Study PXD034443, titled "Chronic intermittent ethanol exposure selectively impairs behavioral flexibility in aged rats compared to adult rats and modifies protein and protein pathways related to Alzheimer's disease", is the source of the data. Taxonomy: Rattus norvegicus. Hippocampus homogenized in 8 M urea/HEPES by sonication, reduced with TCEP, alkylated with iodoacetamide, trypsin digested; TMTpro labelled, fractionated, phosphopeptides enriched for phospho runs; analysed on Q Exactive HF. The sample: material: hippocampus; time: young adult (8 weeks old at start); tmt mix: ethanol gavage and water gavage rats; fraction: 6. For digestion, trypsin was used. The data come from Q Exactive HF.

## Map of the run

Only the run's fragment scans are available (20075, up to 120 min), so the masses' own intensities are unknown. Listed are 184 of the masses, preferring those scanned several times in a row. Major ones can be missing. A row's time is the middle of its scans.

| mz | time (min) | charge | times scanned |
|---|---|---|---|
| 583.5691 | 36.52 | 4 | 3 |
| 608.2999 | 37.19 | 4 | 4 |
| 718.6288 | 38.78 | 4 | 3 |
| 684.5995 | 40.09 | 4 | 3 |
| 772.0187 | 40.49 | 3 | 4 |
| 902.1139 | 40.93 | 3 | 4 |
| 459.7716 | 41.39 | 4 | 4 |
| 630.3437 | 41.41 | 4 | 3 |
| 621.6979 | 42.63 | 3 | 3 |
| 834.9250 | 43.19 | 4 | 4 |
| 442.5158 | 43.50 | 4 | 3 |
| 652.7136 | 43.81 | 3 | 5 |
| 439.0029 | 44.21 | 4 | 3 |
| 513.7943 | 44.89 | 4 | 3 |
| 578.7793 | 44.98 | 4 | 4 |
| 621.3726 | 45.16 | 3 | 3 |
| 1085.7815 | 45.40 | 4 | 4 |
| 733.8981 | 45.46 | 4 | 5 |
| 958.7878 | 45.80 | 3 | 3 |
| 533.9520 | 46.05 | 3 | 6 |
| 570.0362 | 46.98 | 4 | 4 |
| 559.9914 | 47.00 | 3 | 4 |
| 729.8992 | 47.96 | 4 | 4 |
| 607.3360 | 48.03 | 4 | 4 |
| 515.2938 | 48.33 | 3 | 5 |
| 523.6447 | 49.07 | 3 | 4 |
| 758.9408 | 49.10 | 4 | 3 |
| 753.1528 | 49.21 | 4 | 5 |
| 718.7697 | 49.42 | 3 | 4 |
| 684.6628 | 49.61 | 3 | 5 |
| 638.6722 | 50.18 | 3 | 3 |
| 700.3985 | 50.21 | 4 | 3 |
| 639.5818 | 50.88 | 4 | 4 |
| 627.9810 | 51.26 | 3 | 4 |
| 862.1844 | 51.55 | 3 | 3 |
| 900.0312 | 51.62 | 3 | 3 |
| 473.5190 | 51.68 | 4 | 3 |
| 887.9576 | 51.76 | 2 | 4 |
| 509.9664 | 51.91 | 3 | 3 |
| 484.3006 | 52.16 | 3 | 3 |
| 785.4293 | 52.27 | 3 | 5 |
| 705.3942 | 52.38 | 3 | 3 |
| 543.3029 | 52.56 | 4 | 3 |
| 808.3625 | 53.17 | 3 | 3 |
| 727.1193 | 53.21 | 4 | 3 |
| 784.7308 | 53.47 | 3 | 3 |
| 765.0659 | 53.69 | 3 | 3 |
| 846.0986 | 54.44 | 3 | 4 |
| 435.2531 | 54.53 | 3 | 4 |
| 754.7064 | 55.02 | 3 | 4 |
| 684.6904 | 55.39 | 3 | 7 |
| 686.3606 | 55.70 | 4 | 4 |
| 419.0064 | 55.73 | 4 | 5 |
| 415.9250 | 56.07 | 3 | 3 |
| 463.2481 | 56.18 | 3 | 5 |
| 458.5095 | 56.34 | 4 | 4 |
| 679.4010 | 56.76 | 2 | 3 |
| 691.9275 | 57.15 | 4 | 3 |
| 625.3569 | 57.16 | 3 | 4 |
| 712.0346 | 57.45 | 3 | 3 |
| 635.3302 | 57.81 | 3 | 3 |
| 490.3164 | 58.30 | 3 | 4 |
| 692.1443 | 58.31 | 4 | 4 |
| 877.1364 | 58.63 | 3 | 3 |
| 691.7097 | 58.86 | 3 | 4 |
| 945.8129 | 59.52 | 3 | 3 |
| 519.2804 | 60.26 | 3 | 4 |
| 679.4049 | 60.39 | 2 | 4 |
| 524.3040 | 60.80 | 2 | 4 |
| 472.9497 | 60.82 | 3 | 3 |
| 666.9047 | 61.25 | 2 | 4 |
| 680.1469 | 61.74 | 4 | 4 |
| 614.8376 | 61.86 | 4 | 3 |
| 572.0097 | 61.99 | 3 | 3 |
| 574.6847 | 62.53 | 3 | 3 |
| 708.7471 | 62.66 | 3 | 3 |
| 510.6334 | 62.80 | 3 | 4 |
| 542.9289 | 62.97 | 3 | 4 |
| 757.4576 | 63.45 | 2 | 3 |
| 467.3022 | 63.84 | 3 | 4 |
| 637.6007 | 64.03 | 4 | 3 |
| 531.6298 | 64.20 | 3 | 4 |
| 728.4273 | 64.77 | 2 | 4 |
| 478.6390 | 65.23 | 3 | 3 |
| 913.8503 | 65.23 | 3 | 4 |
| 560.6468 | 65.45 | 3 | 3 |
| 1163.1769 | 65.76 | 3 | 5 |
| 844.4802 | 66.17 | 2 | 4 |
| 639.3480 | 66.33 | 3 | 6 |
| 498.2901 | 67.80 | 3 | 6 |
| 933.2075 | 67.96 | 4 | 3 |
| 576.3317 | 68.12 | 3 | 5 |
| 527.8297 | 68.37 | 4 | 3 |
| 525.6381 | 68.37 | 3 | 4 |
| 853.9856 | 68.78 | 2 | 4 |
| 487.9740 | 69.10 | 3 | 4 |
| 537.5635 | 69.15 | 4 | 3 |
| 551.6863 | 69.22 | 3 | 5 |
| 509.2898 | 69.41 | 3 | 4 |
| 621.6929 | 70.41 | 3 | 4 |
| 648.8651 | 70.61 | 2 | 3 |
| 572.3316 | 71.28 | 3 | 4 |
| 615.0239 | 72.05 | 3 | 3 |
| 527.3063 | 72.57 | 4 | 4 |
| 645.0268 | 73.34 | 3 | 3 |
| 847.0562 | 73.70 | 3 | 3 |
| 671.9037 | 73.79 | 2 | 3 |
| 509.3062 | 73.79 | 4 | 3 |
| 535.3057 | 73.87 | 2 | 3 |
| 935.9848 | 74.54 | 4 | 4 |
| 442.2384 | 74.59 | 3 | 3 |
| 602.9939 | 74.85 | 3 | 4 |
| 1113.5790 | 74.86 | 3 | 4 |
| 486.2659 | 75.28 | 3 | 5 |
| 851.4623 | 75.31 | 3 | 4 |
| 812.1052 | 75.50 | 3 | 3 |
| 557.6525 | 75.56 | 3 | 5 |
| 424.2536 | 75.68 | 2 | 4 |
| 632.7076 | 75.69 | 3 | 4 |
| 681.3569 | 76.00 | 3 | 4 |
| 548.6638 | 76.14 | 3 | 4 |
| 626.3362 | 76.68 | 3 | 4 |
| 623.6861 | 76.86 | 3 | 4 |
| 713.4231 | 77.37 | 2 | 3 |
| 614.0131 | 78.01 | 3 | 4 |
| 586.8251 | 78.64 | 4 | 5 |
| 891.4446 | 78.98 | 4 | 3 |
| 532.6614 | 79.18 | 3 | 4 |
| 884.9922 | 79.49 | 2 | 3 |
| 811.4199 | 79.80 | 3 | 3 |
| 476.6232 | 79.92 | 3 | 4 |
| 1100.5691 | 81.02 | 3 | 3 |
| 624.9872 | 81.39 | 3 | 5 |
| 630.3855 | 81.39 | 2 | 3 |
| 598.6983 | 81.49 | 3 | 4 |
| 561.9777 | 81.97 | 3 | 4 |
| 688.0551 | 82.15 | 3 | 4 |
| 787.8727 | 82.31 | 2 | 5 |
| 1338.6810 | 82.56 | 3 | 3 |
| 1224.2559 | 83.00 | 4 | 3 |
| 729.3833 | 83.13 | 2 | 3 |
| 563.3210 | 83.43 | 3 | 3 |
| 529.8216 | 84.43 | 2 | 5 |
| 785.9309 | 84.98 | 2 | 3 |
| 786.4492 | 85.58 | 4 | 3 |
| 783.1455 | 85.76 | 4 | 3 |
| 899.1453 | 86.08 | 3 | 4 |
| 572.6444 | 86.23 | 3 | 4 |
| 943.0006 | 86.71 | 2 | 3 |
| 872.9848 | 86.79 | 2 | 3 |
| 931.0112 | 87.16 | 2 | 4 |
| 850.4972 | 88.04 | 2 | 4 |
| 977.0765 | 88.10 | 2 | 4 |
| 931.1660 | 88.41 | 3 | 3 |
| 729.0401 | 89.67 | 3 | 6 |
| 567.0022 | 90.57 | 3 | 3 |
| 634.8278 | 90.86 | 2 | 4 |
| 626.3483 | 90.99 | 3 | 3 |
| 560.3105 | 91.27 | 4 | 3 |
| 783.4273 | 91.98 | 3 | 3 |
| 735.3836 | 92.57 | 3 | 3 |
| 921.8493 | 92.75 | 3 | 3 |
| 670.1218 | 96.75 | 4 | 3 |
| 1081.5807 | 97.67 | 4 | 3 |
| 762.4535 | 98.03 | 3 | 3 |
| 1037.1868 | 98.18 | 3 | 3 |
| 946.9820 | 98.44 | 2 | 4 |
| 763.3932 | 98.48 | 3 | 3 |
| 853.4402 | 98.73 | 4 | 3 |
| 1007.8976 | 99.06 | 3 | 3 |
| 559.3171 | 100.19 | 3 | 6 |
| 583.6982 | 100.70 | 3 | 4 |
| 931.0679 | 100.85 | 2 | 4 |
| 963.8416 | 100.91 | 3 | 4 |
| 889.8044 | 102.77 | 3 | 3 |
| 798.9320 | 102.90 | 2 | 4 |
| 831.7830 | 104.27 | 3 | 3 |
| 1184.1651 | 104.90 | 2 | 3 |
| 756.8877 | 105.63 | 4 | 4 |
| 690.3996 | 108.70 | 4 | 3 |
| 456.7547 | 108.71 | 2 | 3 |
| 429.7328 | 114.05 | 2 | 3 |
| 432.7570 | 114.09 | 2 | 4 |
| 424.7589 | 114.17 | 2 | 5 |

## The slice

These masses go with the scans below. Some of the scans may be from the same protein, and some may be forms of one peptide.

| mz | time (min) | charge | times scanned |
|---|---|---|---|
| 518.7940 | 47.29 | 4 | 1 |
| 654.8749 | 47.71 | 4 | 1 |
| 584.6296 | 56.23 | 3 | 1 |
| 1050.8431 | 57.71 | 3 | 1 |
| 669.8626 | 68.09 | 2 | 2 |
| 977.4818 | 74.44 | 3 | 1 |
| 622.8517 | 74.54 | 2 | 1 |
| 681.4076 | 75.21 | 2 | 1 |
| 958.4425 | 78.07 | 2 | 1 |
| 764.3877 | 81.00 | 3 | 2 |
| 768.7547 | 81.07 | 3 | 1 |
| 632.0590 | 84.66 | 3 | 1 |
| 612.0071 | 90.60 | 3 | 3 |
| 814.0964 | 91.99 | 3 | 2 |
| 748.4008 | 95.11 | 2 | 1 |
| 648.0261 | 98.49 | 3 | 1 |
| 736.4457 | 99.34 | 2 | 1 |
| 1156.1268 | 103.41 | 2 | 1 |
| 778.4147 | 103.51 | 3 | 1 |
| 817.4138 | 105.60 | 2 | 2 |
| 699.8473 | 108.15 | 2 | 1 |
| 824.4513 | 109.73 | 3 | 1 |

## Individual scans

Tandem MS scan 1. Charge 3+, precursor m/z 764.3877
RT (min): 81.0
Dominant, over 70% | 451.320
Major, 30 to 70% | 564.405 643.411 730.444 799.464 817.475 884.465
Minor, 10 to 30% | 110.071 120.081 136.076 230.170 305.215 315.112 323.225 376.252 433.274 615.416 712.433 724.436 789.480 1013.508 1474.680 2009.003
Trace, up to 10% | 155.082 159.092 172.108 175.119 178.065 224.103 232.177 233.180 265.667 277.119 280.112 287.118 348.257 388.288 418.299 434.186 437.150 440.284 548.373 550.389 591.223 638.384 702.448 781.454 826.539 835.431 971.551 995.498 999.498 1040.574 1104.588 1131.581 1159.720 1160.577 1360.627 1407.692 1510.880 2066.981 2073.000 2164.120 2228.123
Marked peaks: 451.320 [y1]; 817.475 [b6]; 643.411 [b4]; 564.405 [y2]; 799.464 [b6-18]; 730.444 [b5]; 884.465 [y4]; 724.436 [y3]; 120.081 [Imm-F]; 433.274 [b2]; 1013.508 [y5]; 305.215 [tag ion]; 315.112 [int PGC[Carbamidomethyl]]; 376.252 [b1]; 712.433 [b5-18]; 1474.680 [y9]; 615.416 [a4]; 789.480 [a6]; 1160.577 [y6]; 1131.581 [b9]; 348.257 [a1]; 971.551 [b8]; 591.223 [int PGC[Carbamidomethyl]FE]; 995.498 [y5-18]; 155.082 [int GP]; 437.150 [int C[Carbamidomethyl]FE]; 277.119 [int FE]; 1407.692 [b11]; 702.448 [a5]
Shortlist:
  [TMTpro]-AGPLSSPGC[Carbamidomethyl]FEC[Carbamidomethyl]C[Carbamidomethyl]IK[TMTpro] (99%)

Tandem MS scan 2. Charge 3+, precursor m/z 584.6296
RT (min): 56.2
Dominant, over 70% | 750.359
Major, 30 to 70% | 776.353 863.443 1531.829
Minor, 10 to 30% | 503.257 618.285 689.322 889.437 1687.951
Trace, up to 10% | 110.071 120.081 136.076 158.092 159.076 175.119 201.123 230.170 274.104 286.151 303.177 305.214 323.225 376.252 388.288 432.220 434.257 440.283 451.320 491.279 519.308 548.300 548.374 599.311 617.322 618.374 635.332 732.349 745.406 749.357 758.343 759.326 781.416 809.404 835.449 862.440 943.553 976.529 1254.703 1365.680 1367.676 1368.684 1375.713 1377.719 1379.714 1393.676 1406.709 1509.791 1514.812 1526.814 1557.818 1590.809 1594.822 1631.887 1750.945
Marked peaks: 750.359 [b5]; 776.353 [y7]; 863.443 [b6]; 503.257 [y4]; 689.322 [y6]; 618.285 [y5]; 889.437 [y8]; 303.177 [y2]; 175.119 [y1]; 491.279 [b2]; 617.322 [b4-18]; 376.252 [b1]; 835.449 [a6]; 732.349 [b5-18]; 548.300 [b3]; 635.332 [b4]; 286.151 [y2-17]; 305.214 [tag ion]; 159.076 [int SA]; 201.123 [int IS]; 274.104 [int SAD]; 432.220 [y3]; 758.343 [y7-18]; 158.092 [y1-17]; 759.326 [y7-17]; 976.529 [b7]
Shortlist:
  [TMTpro]-ADGSDLISADAEQR (99%)

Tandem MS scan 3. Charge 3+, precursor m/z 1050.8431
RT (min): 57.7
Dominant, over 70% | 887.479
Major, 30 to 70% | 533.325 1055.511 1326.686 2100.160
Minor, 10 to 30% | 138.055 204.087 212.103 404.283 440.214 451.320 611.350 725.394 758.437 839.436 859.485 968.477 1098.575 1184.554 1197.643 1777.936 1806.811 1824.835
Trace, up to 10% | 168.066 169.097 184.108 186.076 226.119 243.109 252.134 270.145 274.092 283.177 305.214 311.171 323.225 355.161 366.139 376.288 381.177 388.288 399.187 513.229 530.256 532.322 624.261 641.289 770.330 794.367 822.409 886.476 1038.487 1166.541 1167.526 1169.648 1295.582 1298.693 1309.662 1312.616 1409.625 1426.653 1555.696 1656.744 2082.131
Marked peaks: 887.479 [b5]; 533.325 [b2]; 1326.686 [b9]; 1055.511 [y6]; 1197.643 [b8]; 1824.835 [y13]; 758.437 [b4]; 839.436 [y4]; 212.103 [int PN]; 611.350 [y2]; 451.320 [y1]; 1098.575 [b7]; 1806.811 [y13-18]; 725.394 [y3]; 1184.554 [y7]; 404.283 [b1]; 440.214 [int EPNV]; 968.477 [y5]; 859.485 [a5]; 1426.653 [y9]; 311.171 [int PNV]; 355.161 [int EPQ]; 1312.616 [y8]; 169.097 [int PA]; 1166.541 [y7-18]; 305.214 [tag ion]; 270.145 [int PAT]; 822.409 [y4-17]; 399.187 [int EPAT]; 641.289 [int PATENQ]; 252.134 [int PAT-18]; 1169.648 [a8]; 1555.696 [y10]; 1656.744 [y11]; 1309.662 [b9-17]; 184.108 [int PN-28]; 1298.693 [a9]; 226.119 [int PQ]; 1167.526 [y7-17]; 1409.625 [y9-17]; 376.288 [a1]; 513.229 [int PATEN]; 1295.582 [y8-17]; 243.109 [int NQ]; 1038.487 [y6-17]
Shortlist:
  [TMTpro]-VEPQEPNVEPATENQESENNC[Carbamidomethyl]K[TMTpro] (99%)

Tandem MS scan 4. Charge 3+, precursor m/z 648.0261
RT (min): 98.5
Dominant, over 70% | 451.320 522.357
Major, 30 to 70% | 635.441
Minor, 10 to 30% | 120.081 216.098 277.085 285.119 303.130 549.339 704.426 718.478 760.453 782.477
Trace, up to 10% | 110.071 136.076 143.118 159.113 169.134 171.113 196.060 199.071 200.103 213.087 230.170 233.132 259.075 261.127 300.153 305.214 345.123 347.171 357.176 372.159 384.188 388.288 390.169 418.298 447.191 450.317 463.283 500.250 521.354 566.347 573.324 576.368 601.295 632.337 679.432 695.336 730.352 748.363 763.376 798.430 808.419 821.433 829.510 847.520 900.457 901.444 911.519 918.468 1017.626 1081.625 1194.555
Marked peaks: 522.357 [y2]; 451.320 [y1]; 635.441 [y3]; 120.081 [Imm-F]; 216.098 [b2]; 285.119 [b3-18]; 303.130 [b3]; 277.085 [int EM[Oxidation]]; 782.477 [y4]; 718.478 [y4-64]; 1017.626 [y7-64]; 259.075 [int EM[Oxidation]-18]; 918.468 [b9]; 305.214 [tag ion]; 143.118 [int LG-28]; 847.520 [y5-64]; 300.153 [int GLE]; 233.132 [int M[Oxidation]L-28]; 384.188 [b4-18]; 171.113 [int LG]; 347.171 [int QAF]; 447.191 [int GLEM[Oxidation]]; 601.295 [b6]; 911.519 [y5]; 900.457 [b9-18]; 261.127 [int M[Oxidation]L]; 748.363 [b7]; 372.159 [int LEM[Oxidation]-18]; 390.169 [int LEM[Oxidation]]; 901.444 [b9-17]; 200.103 [int QA]; 199.071 [b2-17]; 730.352 [b7-18]; 1081.625 [y7]
Shortlist:
  TNSVQAFLGLEM[Oxidation]LAK[TMTpro] (99%)

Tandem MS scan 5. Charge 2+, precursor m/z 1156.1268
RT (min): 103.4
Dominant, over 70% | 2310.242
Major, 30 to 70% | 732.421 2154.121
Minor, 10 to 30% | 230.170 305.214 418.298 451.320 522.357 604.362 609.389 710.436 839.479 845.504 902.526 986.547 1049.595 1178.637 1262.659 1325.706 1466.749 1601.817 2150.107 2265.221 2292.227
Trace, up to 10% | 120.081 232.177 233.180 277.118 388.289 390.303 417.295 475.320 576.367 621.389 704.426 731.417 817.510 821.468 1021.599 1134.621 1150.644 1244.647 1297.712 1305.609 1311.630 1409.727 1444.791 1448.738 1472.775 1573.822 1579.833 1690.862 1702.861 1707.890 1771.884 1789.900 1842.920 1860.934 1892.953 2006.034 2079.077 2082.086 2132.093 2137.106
Marked peaks: 732.421 [b4]; 845.504 [b5]; 1178.637 [b8]; 451.320 [y1]; 1466.749 [y10]; 418.298 [b1]; 710.436 [y4]; 604.362 [b3]; 609.389 [y3]; 902.526 [b6]; 1049.595 [b7]; 986.547 [y6]; 1325.706 [b9]; 839.479 [y5]; 522.357 [y2]; 1262.659 [y8]; 1601.817 [b11]; 305.214 [tag ion]; 1579.833 [y11]; 1472.775 [b10]; 390.303 [a1]; 1021.599 [a7]; 1409.727 [y9]; 817.510 [a5]; 475.320 [b2]; 704.426 [a4]; 1702.861 [b12]; 576.367 [a3]; 1297.712 [a9]; 1707.890 [y12]; 120.081 [Imm-F]; 1150.644 [a8]; 1842.920 [b14-18]; 821.468 [y5-18]; 1789.900 [b13]; 1244.647 [y8-18]; 1448.738 [y10-18]; 1771.884 [b13-18]; 1690.862 [y12-17]; 1860.934 [b14]; 277.118 [int FE]; 1573.822 [a11]
Shortlist:
  [TMTpro]-LGEQLGFEFFETSAK[TMTpro] (99%)

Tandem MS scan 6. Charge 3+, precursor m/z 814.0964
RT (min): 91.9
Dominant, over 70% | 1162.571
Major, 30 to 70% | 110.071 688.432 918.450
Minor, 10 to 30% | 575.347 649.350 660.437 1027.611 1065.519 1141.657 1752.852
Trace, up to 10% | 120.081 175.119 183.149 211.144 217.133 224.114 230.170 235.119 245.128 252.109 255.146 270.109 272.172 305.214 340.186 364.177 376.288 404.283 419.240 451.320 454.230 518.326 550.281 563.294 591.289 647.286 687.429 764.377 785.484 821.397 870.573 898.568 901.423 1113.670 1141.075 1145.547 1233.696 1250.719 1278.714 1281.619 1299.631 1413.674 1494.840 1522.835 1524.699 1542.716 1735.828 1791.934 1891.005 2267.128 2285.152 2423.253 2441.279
Marked peaks: 1162.571 [y10]; 688.432 [b4]; 918.450 [y8]; 110.071 [Imm-H]; 649.350 [y5]; 575.347 [b3]; 1141.657 [b8]; 1065.519 [y9]; 1752.852 [y15]; 660.437 [a4]; 1027.611 [b7]; 898.568 [b6]; 1278.714 [b9]; 404.283 [b1]; 217.133 [int PF-28]; 340.186 [int PIE]; 1299.631 [y11]; 785.484 [b5]; 1413.674 [y12]; 183.149 [int LP-28]; 454.230 [int PIEN]; 821.397 [y7]; 255.146 [y2-17]; 272.172 [y2]; 1250.719 [a9]; 1791.934 [b14]; 1735.828 [y15-17]; 1281.619 [y11-18]; 211.144 [int LP]; 120.081 [Imm-F]; 1542.716 [y13]; 518.326 [b2]; 1522.835 [b11]; 252.109 [int NH]; 550.281 [y4]; 591.289 [int PIENH]; 305.214 [tag ion]; 224.114 [int NH-28]; 270.109 [int PGD]; 647.286 [int PGDVMF]; 175.119 [y1]; 1145.547 [y10-17]; 245.128 [int PF]; 1494.840 [a11]; 419.240 [y3]; 376.288 [a1]; 235.119 [int HP]; 870.573 [a6]; 764.377 [y6]; 901.423 [y8-17]; 1524.699 [y13-18]; 1891.005 [b15]
Shortlist:
  [TMTpro]-VNGLPIENHPFPGDVMFPR (99%)

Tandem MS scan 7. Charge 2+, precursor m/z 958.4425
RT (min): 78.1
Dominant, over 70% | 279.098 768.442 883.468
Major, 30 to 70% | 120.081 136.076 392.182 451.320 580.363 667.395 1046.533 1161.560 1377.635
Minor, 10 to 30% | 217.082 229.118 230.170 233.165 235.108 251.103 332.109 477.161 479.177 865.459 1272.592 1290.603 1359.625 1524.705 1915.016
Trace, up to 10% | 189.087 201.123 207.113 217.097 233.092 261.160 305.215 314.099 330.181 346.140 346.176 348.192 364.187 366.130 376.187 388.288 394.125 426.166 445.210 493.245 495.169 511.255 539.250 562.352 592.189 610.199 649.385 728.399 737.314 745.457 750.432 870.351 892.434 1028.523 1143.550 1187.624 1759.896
Marked peaks: 279.098 [b2]; 768.442 [y4]; 883.468 [y5]; 667.395 [y3]; 451.320 [y1]; 392.182 [b3]; 1377.635 [y9]; 1046.533 [y6]; 1161.560 [y7]; 580.363 [y2]; 136.076 [Imm-Y]; 120.081 [Imm-F]; 1290.603 [y8]; 251.103 [a2]; 332.109 [int SED]; 233.165 [int LF-28]; 479.177 [int FSED]; 235.108 [int FS]; 217.082 [int SE]; 1359.625 [y9-18]; 1524.705 [y10]; 865.459 [y5-18]; 229.118 [int DL]; 1272.592 [y8-18]; 305.215 [tag ion]; 261.160 [int LF]; 511.255 [a4]; 364.187 [a3]; 207.113 [int FS-28]; 376.187 [int DLF]; 201.123 [int DL-28]; 750.432 [y4-18]; 217.097 [int FS-18]; 1028.523 [y6-18]; 1143.550 [y7-18]; 348.192 [int LFS]; 394.125 [int DYD]; 495.169 [int SEDY]; 562.352 [y2-18]; 737.314 [b6-18]; 330.181 [int LFS-18]; 870.351 [b7]; 189.087 [int TS]; 539.250 [b4]; 649.385 [y3-18]; 314.099 [int SED-18]
Shortlist:
  YDLFSEDYDTSEK[TMTpro] (99%)

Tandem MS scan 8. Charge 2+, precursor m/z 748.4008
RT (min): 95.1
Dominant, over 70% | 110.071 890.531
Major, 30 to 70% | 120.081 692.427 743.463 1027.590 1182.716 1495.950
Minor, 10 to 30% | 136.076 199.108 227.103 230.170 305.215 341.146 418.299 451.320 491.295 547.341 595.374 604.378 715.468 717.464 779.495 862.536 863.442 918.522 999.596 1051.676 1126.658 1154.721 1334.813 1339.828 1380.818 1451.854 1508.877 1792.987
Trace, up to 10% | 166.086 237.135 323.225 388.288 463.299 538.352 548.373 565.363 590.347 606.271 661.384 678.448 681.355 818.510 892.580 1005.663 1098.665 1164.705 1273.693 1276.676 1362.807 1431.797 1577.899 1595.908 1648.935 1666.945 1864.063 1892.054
Marked peaks: 110.071 [Imm-H]; 890.531 [b5]; 743.463 [b4]; 1027.590 [b6]; 120.081 [Imm-F]; 547.341 [b2]; 999.596 [a6]; 305.215 [tag ion]; 418.299 [b1]; 862.536 [a5]; 1126.658 [b7]; 715.468 [a4]; 1098.665 [a7]; 166.086 [y1]; 606.271 [y5]; 1273.693 [b8]
Shortlist:
  [TMTpro]-IEPVFHVM[Oxidation]GF (99%)

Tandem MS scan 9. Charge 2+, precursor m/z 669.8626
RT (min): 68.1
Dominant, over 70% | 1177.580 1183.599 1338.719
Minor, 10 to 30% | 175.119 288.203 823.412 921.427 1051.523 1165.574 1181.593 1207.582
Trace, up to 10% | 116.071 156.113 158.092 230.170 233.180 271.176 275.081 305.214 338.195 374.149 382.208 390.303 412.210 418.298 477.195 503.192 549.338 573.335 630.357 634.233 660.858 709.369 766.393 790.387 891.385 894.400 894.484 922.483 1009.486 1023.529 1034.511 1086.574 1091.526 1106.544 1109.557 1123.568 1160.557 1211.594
Marked peaks: 1338.719 [precursor]; 288.203 [y2]; 175.119 [y1]; 1051.523 [b7]; 823.412 [b5]; 921.427 [y8]; 418.298 [b1]; 922.483 [b6]; 790.387 [y7]; 549.338 [b2]; 390.303 [a1]; 630.357 [y6]; 305.214 [tag ion]; 894.484 [a6]; 158.092 [y1-17]; 271.176 [y2-17]; 709.369 [b3]; 766.393 [b4]; 1023.529 [a7]; 573.335 [y5]; 275.081 [int C[Carbamidomethyl]GG]; 374.149 [int C[Carbamidomethyl]GGV]; 660.858 [precursor-18(2+)]
Shortlist:
  [TMTpro]-LMC[Carbamidomethyl]GGVEIR (99%)

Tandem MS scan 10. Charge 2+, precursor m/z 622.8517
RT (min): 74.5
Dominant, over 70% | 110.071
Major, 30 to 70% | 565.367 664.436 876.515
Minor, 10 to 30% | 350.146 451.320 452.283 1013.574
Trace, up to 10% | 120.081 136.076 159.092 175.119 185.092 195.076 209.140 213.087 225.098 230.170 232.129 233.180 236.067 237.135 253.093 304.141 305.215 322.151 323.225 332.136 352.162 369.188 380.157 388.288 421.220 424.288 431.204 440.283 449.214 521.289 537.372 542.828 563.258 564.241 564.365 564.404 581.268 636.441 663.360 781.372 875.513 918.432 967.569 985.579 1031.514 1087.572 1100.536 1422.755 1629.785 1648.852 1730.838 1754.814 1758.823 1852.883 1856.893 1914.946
Marked peaks: 110.071 [Imm-H]; 664.436 [b3]; 876.515 [b5]; 565.367 [b2]; 452.283 [b1]; 350.146 [int PDH]; 1013.574 [b6]; 985.579 [a6]; 581.268 [y5]; 636.441 [a3]; 237.135 [int HV]; 449.214 [int VPDH]; 305.215 [tag ion]; 213.087 [int PD]; 209.140 [int HV-28]; 369.188 [y3]; 120.081 [Imm-F]; 424.288 [a1]; 225.098 [int DH-28]; 537.372 [a2]; 564.241 [y5-17]; 232.129 [y2]; 352.162 [y3-17]; 253.093 [int DH]; 563.258 [y5-18]; 185.092 [int PD-28]
Shortlist:
  [TMTpro]-FLVPDHVN (95%)

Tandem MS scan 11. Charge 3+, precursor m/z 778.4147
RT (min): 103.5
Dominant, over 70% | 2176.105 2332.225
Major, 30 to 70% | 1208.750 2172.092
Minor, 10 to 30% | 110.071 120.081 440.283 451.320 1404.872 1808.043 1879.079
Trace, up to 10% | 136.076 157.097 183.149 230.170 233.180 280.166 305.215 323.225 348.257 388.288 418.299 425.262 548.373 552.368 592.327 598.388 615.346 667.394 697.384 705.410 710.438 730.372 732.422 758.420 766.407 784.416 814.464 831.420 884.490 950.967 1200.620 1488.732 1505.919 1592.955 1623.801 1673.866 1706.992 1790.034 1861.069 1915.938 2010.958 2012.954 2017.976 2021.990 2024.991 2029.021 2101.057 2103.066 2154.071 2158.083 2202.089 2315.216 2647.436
Marked peaks: no assignments
Shortlist: not identified

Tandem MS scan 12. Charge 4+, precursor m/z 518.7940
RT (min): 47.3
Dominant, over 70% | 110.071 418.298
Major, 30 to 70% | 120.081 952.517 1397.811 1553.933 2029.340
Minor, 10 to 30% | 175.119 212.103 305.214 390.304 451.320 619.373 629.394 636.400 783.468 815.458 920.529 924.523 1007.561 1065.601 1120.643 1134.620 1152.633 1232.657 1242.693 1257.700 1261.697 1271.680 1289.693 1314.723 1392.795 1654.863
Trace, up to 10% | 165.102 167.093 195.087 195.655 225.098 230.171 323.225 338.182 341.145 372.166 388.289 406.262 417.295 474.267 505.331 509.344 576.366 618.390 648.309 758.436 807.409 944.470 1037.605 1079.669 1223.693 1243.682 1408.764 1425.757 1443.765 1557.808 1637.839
Marked peaks: 418.298 [b1]; 110.071 [Imm-H]; 120.081 [Imm-F]; 952.517 [b6]; 1152.633 [b8]; 815.458 [b5]; 636.400 [y3]; 619.373 [y3-17]; 1134.620 [b8-18]; 1261.697 [a9]; 1007.561 [y6]; 390.304 [a1]; 305.214 [tag ion]; 783.468 [y4]; 1065.601 [b7]; 629.394 [b3]; 924.523 [a6]; 1654.863 [y12]; 920.529 [y5]; 451.320 [y1]; 1271.680 [b9-18]; 1289.693 [b9]; 1314.723 [y9]; 212.103 [int PN]; 1257.700 [y8]; 1120.643 [y7]; 618.390 [y3-18]; 758.436 [b4]; 1425.757 [y10-18]; 195.087 [int GH]; 1557.808 [y11]; 225.098 [int SH]; 1637.839 [y12-17]; 338.182 [int HIS]; 1037.605 [a7]; 1443.765 [y10]; 341.145 [int PNE]; 167.093 [int GH-28]; 648.309 [int PNEGHI]; 372.166 [int SHF]
Shortlist:
  [TMTpro]-IPNEGHISHFQGK[TMTpro] (99%)

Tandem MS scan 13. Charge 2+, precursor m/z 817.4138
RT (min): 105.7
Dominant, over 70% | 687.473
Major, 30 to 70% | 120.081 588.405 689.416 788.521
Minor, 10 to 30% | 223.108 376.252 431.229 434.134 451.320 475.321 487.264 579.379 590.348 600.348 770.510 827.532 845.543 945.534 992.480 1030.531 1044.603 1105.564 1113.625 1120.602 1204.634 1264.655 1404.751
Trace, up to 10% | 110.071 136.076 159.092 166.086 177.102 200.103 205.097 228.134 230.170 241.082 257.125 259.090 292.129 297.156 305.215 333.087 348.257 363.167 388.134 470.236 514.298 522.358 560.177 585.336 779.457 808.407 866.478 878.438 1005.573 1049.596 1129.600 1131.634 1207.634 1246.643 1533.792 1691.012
Marked peaks: 687.473 [b4]; 120.081 [Imm-F]; 788.521 [b5]; 588.405 [b3]; 475.321 [b2]; 1264.655 [b10]; 845.543 [b6]; 827.532 [b6-18]; 1120.602 [b8]; 223.108 [y2]; 770.510 [b5-18]; 376.252 [b1]; 434.134 [int TGC[Carbamidomethyl]D]; 1246.643 [b10-18]; 1207.634 [b9]; 1005.573 [b7]; 205.097 [y2-18]; 348.257 [a1]; 808.407 [precursor-18(2+)]; 305.215 [tag ion]; 166.086 [y1]; 333.087 [int GC[Carbamidomethyl]D]; 292.129 [int SGF]
Shortlist:
  [TMTpro]-AVLVTGC[Carbamidomethyl]DSGFGF (99%)

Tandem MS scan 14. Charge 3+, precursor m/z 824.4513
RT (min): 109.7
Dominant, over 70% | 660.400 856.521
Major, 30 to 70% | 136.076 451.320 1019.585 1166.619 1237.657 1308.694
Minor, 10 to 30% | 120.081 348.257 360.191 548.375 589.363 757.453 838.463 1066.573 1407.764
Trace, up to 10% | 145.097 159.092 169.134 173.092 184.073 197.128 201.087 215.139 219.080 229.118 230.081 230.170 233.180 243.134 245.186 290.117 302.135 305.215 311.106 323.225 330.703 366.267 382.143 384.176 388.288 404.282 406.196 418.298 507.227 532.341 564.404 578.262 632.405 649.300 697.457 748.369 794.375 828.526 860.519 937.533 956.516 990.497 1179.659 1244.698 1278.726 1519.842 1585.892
Marked peaks: 660.400 [b5]; 856.521 [b7]; 1237.657 [b10]; 1019.585 [b8]; 1166.619 [b9]; 1308.694 [b11]; 136.076 [Imm-Y]; 589.363 [b4]; 1407.764 [b12]; 757.453 [b6]; 360.191 [int PVY]; 197.128 [int PV]; 507.227 [int PVYM[Oxidation]]; 245.186 [y2]; 311.106 [int YM[Oxidation]]; 169.134 [int PV-28]; 173.092 [int TA]; 632.405 [a5]; 243.134 [int LE]; 302.135 [int TAE]; 215.139 [int LT]; 382.143 [int YM[Oxidation]A]; 305.215 [tag ion]; 404.282 [b1]; 1244.698 [b11-64]; 201.087 [int AE]; 828.526 [a7]; 1585.892 [b14-64]; 219.080 [int M[Oxidation]A]; 578.262 [int PVYM[Oxidation]A]; 406.196 [int LEY]; 532.341 [b3]; 649.300 [int PVYM[Oxidation]AA]; 290.117 [int M[Oxidation]AA]; 145.097 [int TA-28]
Shortlist:
  [TMTpro]-VGAGAPVYM[Oxidation]AAVLEYLTAEIL (99%)

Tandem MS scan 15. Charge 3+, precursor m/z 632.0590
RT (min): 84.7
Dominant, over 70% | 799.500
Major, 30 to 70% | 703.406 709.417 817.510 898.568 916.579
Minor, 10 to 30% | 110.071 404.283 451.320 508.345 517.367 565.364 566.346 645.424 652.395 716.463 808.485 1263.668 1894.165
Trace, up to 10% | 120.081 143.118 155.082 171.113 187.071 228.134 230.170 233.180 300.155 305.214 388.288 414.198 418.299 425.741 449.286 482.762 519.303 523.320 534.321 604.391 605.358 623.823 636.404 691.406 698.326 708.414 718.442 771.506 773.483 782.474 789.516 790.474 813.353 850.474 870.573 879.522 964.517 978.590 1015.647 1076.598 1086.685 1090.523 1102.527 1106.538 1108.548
Marked peaks: 799.500 [b5-18]; 898.568 [b6-18]; 709.417 [y5]; 817.510 [b5]; 916.579 [b6]; 645.424 [b3]; 716.463 [b4]; 1894.165 [precursor]; 451.320 [y1]; 565.364 [y3]; 652.395 [y4]; 517.367 [b2]; 508.345 [y2]; 808.485 [y6]; 404.283 [b1]; 691.406 [y5-18]; 879.522 [y7]; 1015.647 [b7]; 1086.685 [b8]; 305.214 [tag ion]; 228.134 [int AVG]; 143.118 [int VA-28]; 171.113 [int VA]; 789.516 [a5]; 790.474 [y6-18]; 978.590 [y8]
Shortlist:
  [TMTpro]-VLQATVVAVGSGGK[TMTpro] (99%)

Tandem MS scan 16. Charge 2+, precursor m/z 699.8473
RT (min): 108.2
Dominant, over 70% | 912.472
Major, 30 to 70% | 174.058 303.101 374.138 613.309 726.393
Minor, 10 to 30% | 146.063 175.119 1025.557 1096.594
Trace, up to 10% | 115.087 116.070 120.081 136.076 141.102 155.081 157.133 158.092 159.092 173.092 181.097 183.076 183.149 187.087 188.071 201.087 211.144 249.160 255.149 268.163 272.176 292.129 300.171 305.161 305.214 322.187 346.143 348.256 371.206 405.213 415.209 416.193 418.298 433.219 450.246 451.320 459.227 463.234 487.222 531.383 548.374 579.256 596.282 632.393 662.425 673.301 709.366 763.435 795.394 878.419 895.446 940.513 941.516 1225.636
Marked peaks: 912.472 [y6]; 303.101 [b2]; 374.138 [b3]; 726.393 [y5]; 174.058 [b1]; 613.309 [y4]; 1025.557 [y7]; 146.063 [a1]; 175.119 [y1]; 1096.594 [y8]; 159.092 [Imm-W]; 487.222 [b4]; 120.081 [Imm-F]; 450.246 [y3]; 272.176 [int IW-28]; 300.171 [int IW]; 322.187 [y2]; 673.301 [b5]; 305.161 [y2-17]; 136.076 [Imm-Y]; 201.087 [int EA]; 292.129 [int YQ]; 895.446 [y6-17]; 158.092 [y1-17]; 1225.636 [y9]; 596.282 [y4-17]; 433.219 [y3-17]; 173.092 [int EA-28]; 709.366 [y5-17]; 183.076 [int EA-18]; 463.234 [int WIY]; 346.143 [a3]; 405.213 [int IYQ]; 371.206 [int AIW]; 459.227 [a4]
Shortlist:
  [Acetyl]-MEAIWIYQFR (99%)

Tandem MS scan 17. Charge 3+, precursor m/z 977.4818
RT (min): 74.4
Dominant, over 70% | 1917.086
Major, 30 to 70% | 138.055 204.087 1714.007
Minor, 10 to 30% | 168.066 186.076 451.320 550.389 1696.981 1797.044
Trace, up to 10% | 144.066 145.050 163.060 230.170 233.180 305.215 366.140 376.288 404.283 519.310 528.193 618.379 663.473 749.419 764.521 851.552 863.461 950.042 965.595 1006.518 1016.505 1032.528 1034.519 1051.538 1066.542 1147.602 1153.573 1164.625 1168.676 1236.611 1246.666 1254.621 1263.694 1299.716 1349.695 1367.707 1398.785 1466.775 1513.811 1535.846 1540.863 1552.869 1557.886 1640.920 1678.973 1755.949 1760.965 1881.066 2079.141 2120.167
Marked peaks: 1917.086 [Y1]; 204.087 [HexNAc]; 1714.007 [Y0]; 138.055 [HexNAc fragment]; 451.320 [y1]; 168.066 [HexNAc-2H2O]; 550.389 [y2]; 186.076 [HexNAc-H2O]; 519.310 [b2]; 618.379 [b3]; 749.419 [b4]; 663.473 [y3]; 366.140 [HexHexNAc]; 404.283 [b1]; 851.552 [y5]; 764.521 [y4]; 863.461 [b5]; 2120.167 [Y2]; 144.066 [HexNAc fragment]; 1263.694 [b9]; 1034.519 [b7-17]; 305.215 [tag ion]; 1164.625 [b8]; 528.193 [Hex2HexNAc]; 965.595 [y6]; 1246.666 [b9-17]; 1051.538 [b7]; 1147.602 [b8-17]; 376.288 [a1]
Shortlist:
  [TMTpro]-VDVMN[Glycan:HexNAc2Hex5]STLVK[TMTpro] (90%)

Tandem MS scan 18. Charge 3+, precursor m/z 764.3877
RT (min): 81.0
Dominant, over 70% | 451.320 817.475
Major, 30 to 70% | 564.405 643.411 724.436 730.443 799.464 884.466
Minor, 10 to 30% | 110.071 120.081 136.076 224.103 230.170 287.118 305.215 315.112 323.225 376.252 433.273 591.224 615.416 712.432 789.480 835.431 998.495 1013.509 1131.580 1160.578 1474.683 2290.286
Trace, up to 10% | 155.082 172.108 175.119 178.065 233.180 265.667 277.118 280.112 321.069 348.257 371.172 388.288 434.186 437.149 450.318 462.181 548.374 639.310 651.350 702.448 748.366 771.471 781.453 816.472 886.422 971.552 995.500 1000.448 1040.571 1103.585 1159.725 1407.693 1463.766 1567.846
Same precursor as scan 1 and at about the same time. The peaks in common include that scan's b11, y1, y2, y3, y4, y5, y6 and y9.
Marked peaks: 451.320 [y1]; 817.475 [b6]; 643.411 [b4]; 799.464 [b6-18]; 884.466 [y4]; 564.405 [y2]; 730.443 [b5]; 724.436 [y3]; 433.273 [b2]; 1013.509 [y5]; 315.112 [int PGC[Carbamidomethyl]]; 712.432 [b5-18]; 120.081 [Imm-F]; 376.252 [b1]; 1474.683 [y9]; 789.480 [a6]; 615.416 [a4]; 305.215 [tag ion]; 591.224 [int PGC[Carbamidomethyl]FE]; 1131.580 [b9]; 1160.578 [y6]; 971.552 [b8]; 155.082 [int GP]; 995.500 [y5-18]; 437.149 [int C[Carbamidomethyl]FE]; 702.448 [a5]; 348.257 [a1]; 277.118 [int FE]; 462.181 [int PGC[Carbamidomethyl]F]; 1103.585 [a9]; 639.310 [y14(3+)]; 1407.693 [b11]; 321.069 [int C[Carbamidomethyl]C[Carbamidomethyl]]
Shortlist:
  [TMTpro]-AGPLSSPGC[Carbamidomethyl]FEC[Carbamidomethyl]C[Carbamidomethyl]IK[TMTpro] (99%)

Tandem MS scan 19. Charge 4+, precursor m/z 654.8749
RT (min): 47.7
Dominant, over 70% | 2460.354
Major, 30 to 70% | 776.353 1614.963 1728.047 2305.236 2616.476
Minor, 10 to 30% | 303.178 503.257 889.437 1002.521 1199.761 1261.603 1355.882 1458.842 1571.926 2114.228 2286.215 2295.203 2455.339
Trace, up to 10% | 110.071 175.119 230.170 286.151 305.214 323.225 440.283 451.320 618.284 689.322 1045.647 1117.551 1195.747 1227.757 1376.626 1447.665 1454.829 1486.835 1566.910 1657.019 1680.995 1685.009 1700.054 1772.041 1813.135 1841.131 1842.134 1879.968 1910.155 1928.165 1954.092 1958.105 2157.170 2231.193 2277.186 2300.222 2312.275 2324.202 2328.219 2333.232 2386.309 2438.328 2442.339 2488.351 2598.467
Compared with scan 2, this peptide measures about 864.60 Da heavier. The peaks in common include that scan's y1, y2, y4, y5, y6, y7 and y8. Shifted by that mass: scan 2's b2 to 1355.882 (b4 here), b5 to 1614.963 (b7 here), b6 to 1728.047 (b8 here), b7 to 1841.131 (b9 here).
Marked peaks: 1614.963 [b7]; 2616.476 [precursor]; 776.353 [y7]; 1728.047 [b8]; 503.257 [y4]; 1261.603 [y12]; 1355.882 [b4]; 1002.521 [y9]; 2114.228 [b12]; 303.178 [y2]; 889.437 [y8]; 689.322 [y6]; 618.284 [y5]; 175.119 [y1]; 1700.054 [a8]; 1928.165 [b10]; 1910.155 [b10-18]; 1813.135 [a9]; 286.151 [y2-17]; 305.214 [tag ion]; 1376.626 [y13]; 1841.131 [b9]; 1447.665 [y14]; 1117.551 [y10]; 1879.968 [y15]
Shortlist:
  [TMTpro]-K[TMTpro]K[TMTpro]ADGSDLISADAEQR (99%)

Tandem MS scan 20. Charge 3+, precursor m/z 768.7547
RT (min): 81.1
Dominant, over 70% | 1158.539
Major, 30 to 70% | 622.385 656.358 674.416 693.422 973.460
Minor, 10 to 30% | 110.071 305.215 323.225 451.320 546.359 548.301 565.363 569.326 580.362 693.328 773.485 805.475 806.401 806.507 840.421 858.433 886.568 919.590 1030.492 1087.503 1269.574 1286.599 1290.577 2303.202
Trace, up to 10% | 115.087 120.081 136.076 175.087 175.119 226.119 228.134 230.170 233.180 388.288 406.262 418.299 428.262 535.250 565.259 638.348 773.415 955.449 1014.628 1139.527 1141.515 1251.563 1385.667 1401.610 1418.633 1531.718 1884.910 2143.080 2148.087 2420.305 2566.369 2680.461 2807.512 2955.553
Marked peaks: 1158.539 [b7]; 622.385 [y3]; 693.422 [y4]; 656.358 [b3]; 973.460 [b5]; 1087.503 [b6]; 451.320 [y1]; 806.507 [y5]; 858.433 [b4]; 1286.599 [b8]; 569.326 [b2]; 919.590 [y6]; 1269.574 [b8-17]; 565.363 [y2]; 305.215 [tag ion]; 840.421 [b4-18]; 406.262 [b1]; 638.348 [b3-18]; 955.449 [b5-18]; 1141.515 [b7-17]; 228.134 [int QV]; 1385.667 [b9]; 136.076 [Imm-Y]
Shortlist:
  [TMTpro]-TYSW[Oxidation]DNAQVILAGNK[TMTpro] (90%)

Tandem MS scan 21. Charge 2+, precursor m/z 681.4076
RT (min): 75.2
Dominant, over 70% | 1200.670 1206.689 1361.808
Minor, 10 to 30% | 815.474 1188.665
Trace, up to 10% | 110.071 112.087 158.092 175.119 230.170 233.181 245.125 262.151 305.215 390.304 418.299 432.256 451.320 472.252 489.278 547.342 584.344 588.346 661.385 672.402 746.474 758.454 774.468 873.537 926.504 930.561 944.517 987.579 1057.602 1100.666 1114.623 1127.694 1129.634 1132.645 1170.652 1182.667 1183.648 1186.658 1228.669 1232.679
Marked peaks: 1361.808 [precursor]; 815.474 [y9]; 774.468 [b5]; 944.517 [y10]; 175.119 [y1]; 987.579 [b8]; 418.299 [b1]; 873.537 [b6]; 672.402 [precursor-18(2+)]; 305.215 [tag ion]; 547.342 [b2]; 661.385 [b4]; 390.304 [a1]; 245.125 [y2-17]; 489.278 [y5]; 158.092 [y1-17]; 746.474 [a5]; 758.454 [y8]; 1100.666 [b9]; 588.346 [y6]; 930.561 [b7]; 926.504 [y10-18]; 472.252 [y5-17]; 432.256 [y4]; 112.087 [Imm-R-17]; 262.151 [y2]
Shortlist:
  [TMTpro]-LEGGLVGGLSR (99%)

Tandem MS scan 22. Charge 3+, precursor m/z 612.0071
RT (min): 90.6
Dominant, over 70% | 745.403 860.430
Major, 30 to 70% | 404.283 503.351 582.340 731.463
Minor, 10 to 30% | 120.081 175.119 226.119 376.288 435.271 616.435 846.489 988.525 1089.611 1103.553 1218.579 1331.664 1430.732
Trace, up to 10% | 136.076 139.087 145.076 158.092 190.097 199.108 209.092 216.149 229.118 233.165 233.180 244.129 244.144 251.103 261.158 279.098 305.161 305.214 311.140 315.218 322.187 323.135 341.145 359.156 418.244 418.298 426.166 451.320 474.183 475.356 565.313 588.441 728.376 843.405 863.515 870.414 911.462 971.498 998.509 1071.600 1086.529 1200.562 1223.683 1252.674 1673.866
Marked peaks: 860.430 [y6]; 745.403 [y5]; 582.340 [y4]; 175.119 [y1]; 120.081 [Imm-F]; 435.271 [y3]; 1089.611 [b7]; 305.161 [y2-17]; 322.187 [y2]; 426.166 [int DYF]; 1071.600 [b7-18]; 305.214 [tag ion]; 136.076 [Imm-Y]; 279.098 [int DY]; 418.244 [y3-17]; 311.140 [int YF]; 261.158 [int FL]; 158.092 [y1-17]; 251.103 [int DY-28]; 843.405 [y6-17]; 233.165 [int FL-28]; 229.118 [int LD]; 565.313 [y4-17]; 728.376 [y5-17]; 1252.674 [b8]
Shortlist:
  VVLDDK[TMTpro]DYFLFR (99%)

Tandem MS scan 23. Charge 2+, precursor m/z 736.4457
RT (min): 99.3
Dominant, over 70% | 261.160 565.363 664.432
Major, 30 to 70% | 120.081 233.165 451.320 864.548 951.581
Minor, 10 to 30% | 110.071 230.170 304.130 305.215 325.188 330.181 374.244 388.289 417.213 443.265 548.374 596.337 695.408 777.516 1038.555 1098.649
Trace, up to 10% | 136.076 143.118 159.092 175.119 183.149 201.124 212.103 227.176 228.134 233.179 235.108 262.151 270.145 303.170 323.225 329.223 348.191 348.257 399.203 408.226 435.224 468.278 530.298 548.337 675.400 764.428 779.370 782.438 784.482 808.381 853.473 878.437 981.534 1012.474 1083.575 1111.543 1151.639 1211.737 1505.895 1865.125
Marked peaks: 565.363 [y2]; 261.160 [b2]; 664.432 [y3]; 233.165 [a2]; 120.081 [Imm-F]; 451.320 [y1]; 951.581 [y6]; 864.548 [y5]; 777.516 [y4]; 374.244 [b3]; 1098.649 [y7]; 305.215 [tag ion]; 330.181 [int LFS-18]; 548.337 [y2-17]; 348.191 [int LFS]; 235.108 [int FS]; 227.176 [int LL]; 201.124 [int SL]; 435.224 [int LFSS]; 1211.737 [y8]
Shortlist:
  FLLFSSLVNK[TMTpro] (99%)

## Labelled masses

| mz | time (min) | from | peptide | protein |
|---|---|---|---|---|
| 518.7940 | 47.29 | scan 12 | [TMTpro]-IPNEGHISHFQGK[TMTpro] | Chl1 |
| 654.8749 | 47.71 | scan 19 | [TMTpro]-K[TMTpro]K[TMTpro]ADGSDLISADAEQR | Pex5l |
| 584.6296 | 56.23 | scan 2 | [TMTpro]-ADGSDLISADAEQR | Pex5l |
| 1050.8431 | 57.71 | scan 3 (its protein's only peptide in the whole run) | [TMTpro]-VEPQEPNVEPATENQESENNC[Carbamidomethyl]K[TMTpro] | Prrc2c (rests on one peptide) |
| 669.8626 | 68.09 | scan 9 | [TMTpro]-LMC[Carbamidomethyl]GGVEIR | Synj1 |
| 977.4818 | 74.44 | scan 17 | [TMTpro]-VDVMN[Glycan:HexNAc2Hex5]STLVK[TMTpro] | Chl1 |
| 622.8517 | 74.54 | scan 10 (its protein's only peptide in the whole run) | [TMTpro]-FLVPDHVN | Map1lc3a (or a close relative) (rests on one peptide) |
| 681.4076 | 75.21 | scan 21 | [TMTpro]-LEGGLVGGLSR | Fmn2 |
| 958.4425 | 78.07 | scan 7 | YDLFSEDYDTSEK[TMTpro] | Synj1 |
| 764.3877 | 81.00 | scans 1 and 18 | [TMTpro]-AGPLSSPGC[Carbamidomethyl]FEC[Carbamidomethyl]C[Carbamidomethyl]IK[TMTpro] | Gpm6b |
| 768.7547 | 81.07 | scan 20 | [TMTpro]-TYSW[Oxidation]DNAQVILAGNK[TMTpro] | Rab3c |
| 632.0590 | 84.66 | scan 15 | [TMTpro]-VLQATVVAVGSGGK[TMTpro] | Hspe1 |
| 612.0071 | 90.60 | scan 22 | VVLDDK[TMTpro]DYFLFR | Hspe1 |
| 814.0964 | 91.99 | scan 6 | [TMTpro]-VNGLPIENHPFPGDVMFPR | Chl1 |
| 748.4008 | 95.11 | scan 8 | [TMTpro]-IEPVFHVM[Oxidation]GF | Nomo1 |
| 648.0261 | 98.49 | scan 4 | TNSVQAFLGLEM[Oxidation]LAK[TMTpro] | Synj1 |
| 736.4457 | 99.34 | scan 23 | FLLFSSLVNK[TMTpro] | Nomo1 |
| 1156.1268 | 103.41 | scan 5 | [TMTpro]-LGEQLGFEFFETSAK[TMTpro] | Rab3c |
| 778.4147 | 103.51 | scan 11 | unknown | - |
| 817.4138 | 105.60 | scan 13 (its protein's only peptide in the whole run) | [TMTpro]-AVLVTGC[Carbamidomethyl]DSGFGF | Bdh1 (rests on one peptide) |
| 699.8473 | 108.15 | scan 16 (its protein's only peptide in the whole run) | [Acetyl]-MEAIWIYQFR | Rab39a (rests on one peptide) |
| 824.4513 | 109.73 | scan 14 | [TMTpro]-VGAGAPVYM[Oxidation]AAVLEYLTAEIL | Core Histone H2A/H2B/H3 domain-containing protein (A0ABK0LRD2) |

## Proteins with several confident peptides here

- Scans 2 and 19: 2 peptides of PEX5-related protein (Pex5l, Q925N3). These scans cover residues 115-130 of its 602 residues.
- Scans 4, 7 and 9: 3 peptides of Synaptojanin-1 (Synj1, Q62910). These scans cover residues 182-190, 390-404 and 786-798 of its 1574 residues.
- Scans 5 and 20: 2 peptides of Ras-related protein Rab-3C (Rab3c, P62824). These scans cover residues 130-144 and 161-175 of its 227 residues.
- Scans 6, 12 and 17: 3 peptides of Neural cell adhesion molecule L1-like protein (Chl1, A0A8I5Y8T8). These scans cover residues 94-106, 366-384 and 818-827 of its 1209 residues.
- Scans 8 and 23: 2 peptides of Nodal modulator 1 (Nomo1, D3ZSA9). These scans cover residues 227-236 and 312-321 of its 1230 residues.
- Scans 15 and 22: 2 peptides of 10 kDa heat shock protein, mitochondrial (Hspe1, P26772). These scans cover residues 41-54 and 81-92 of its 102 residues.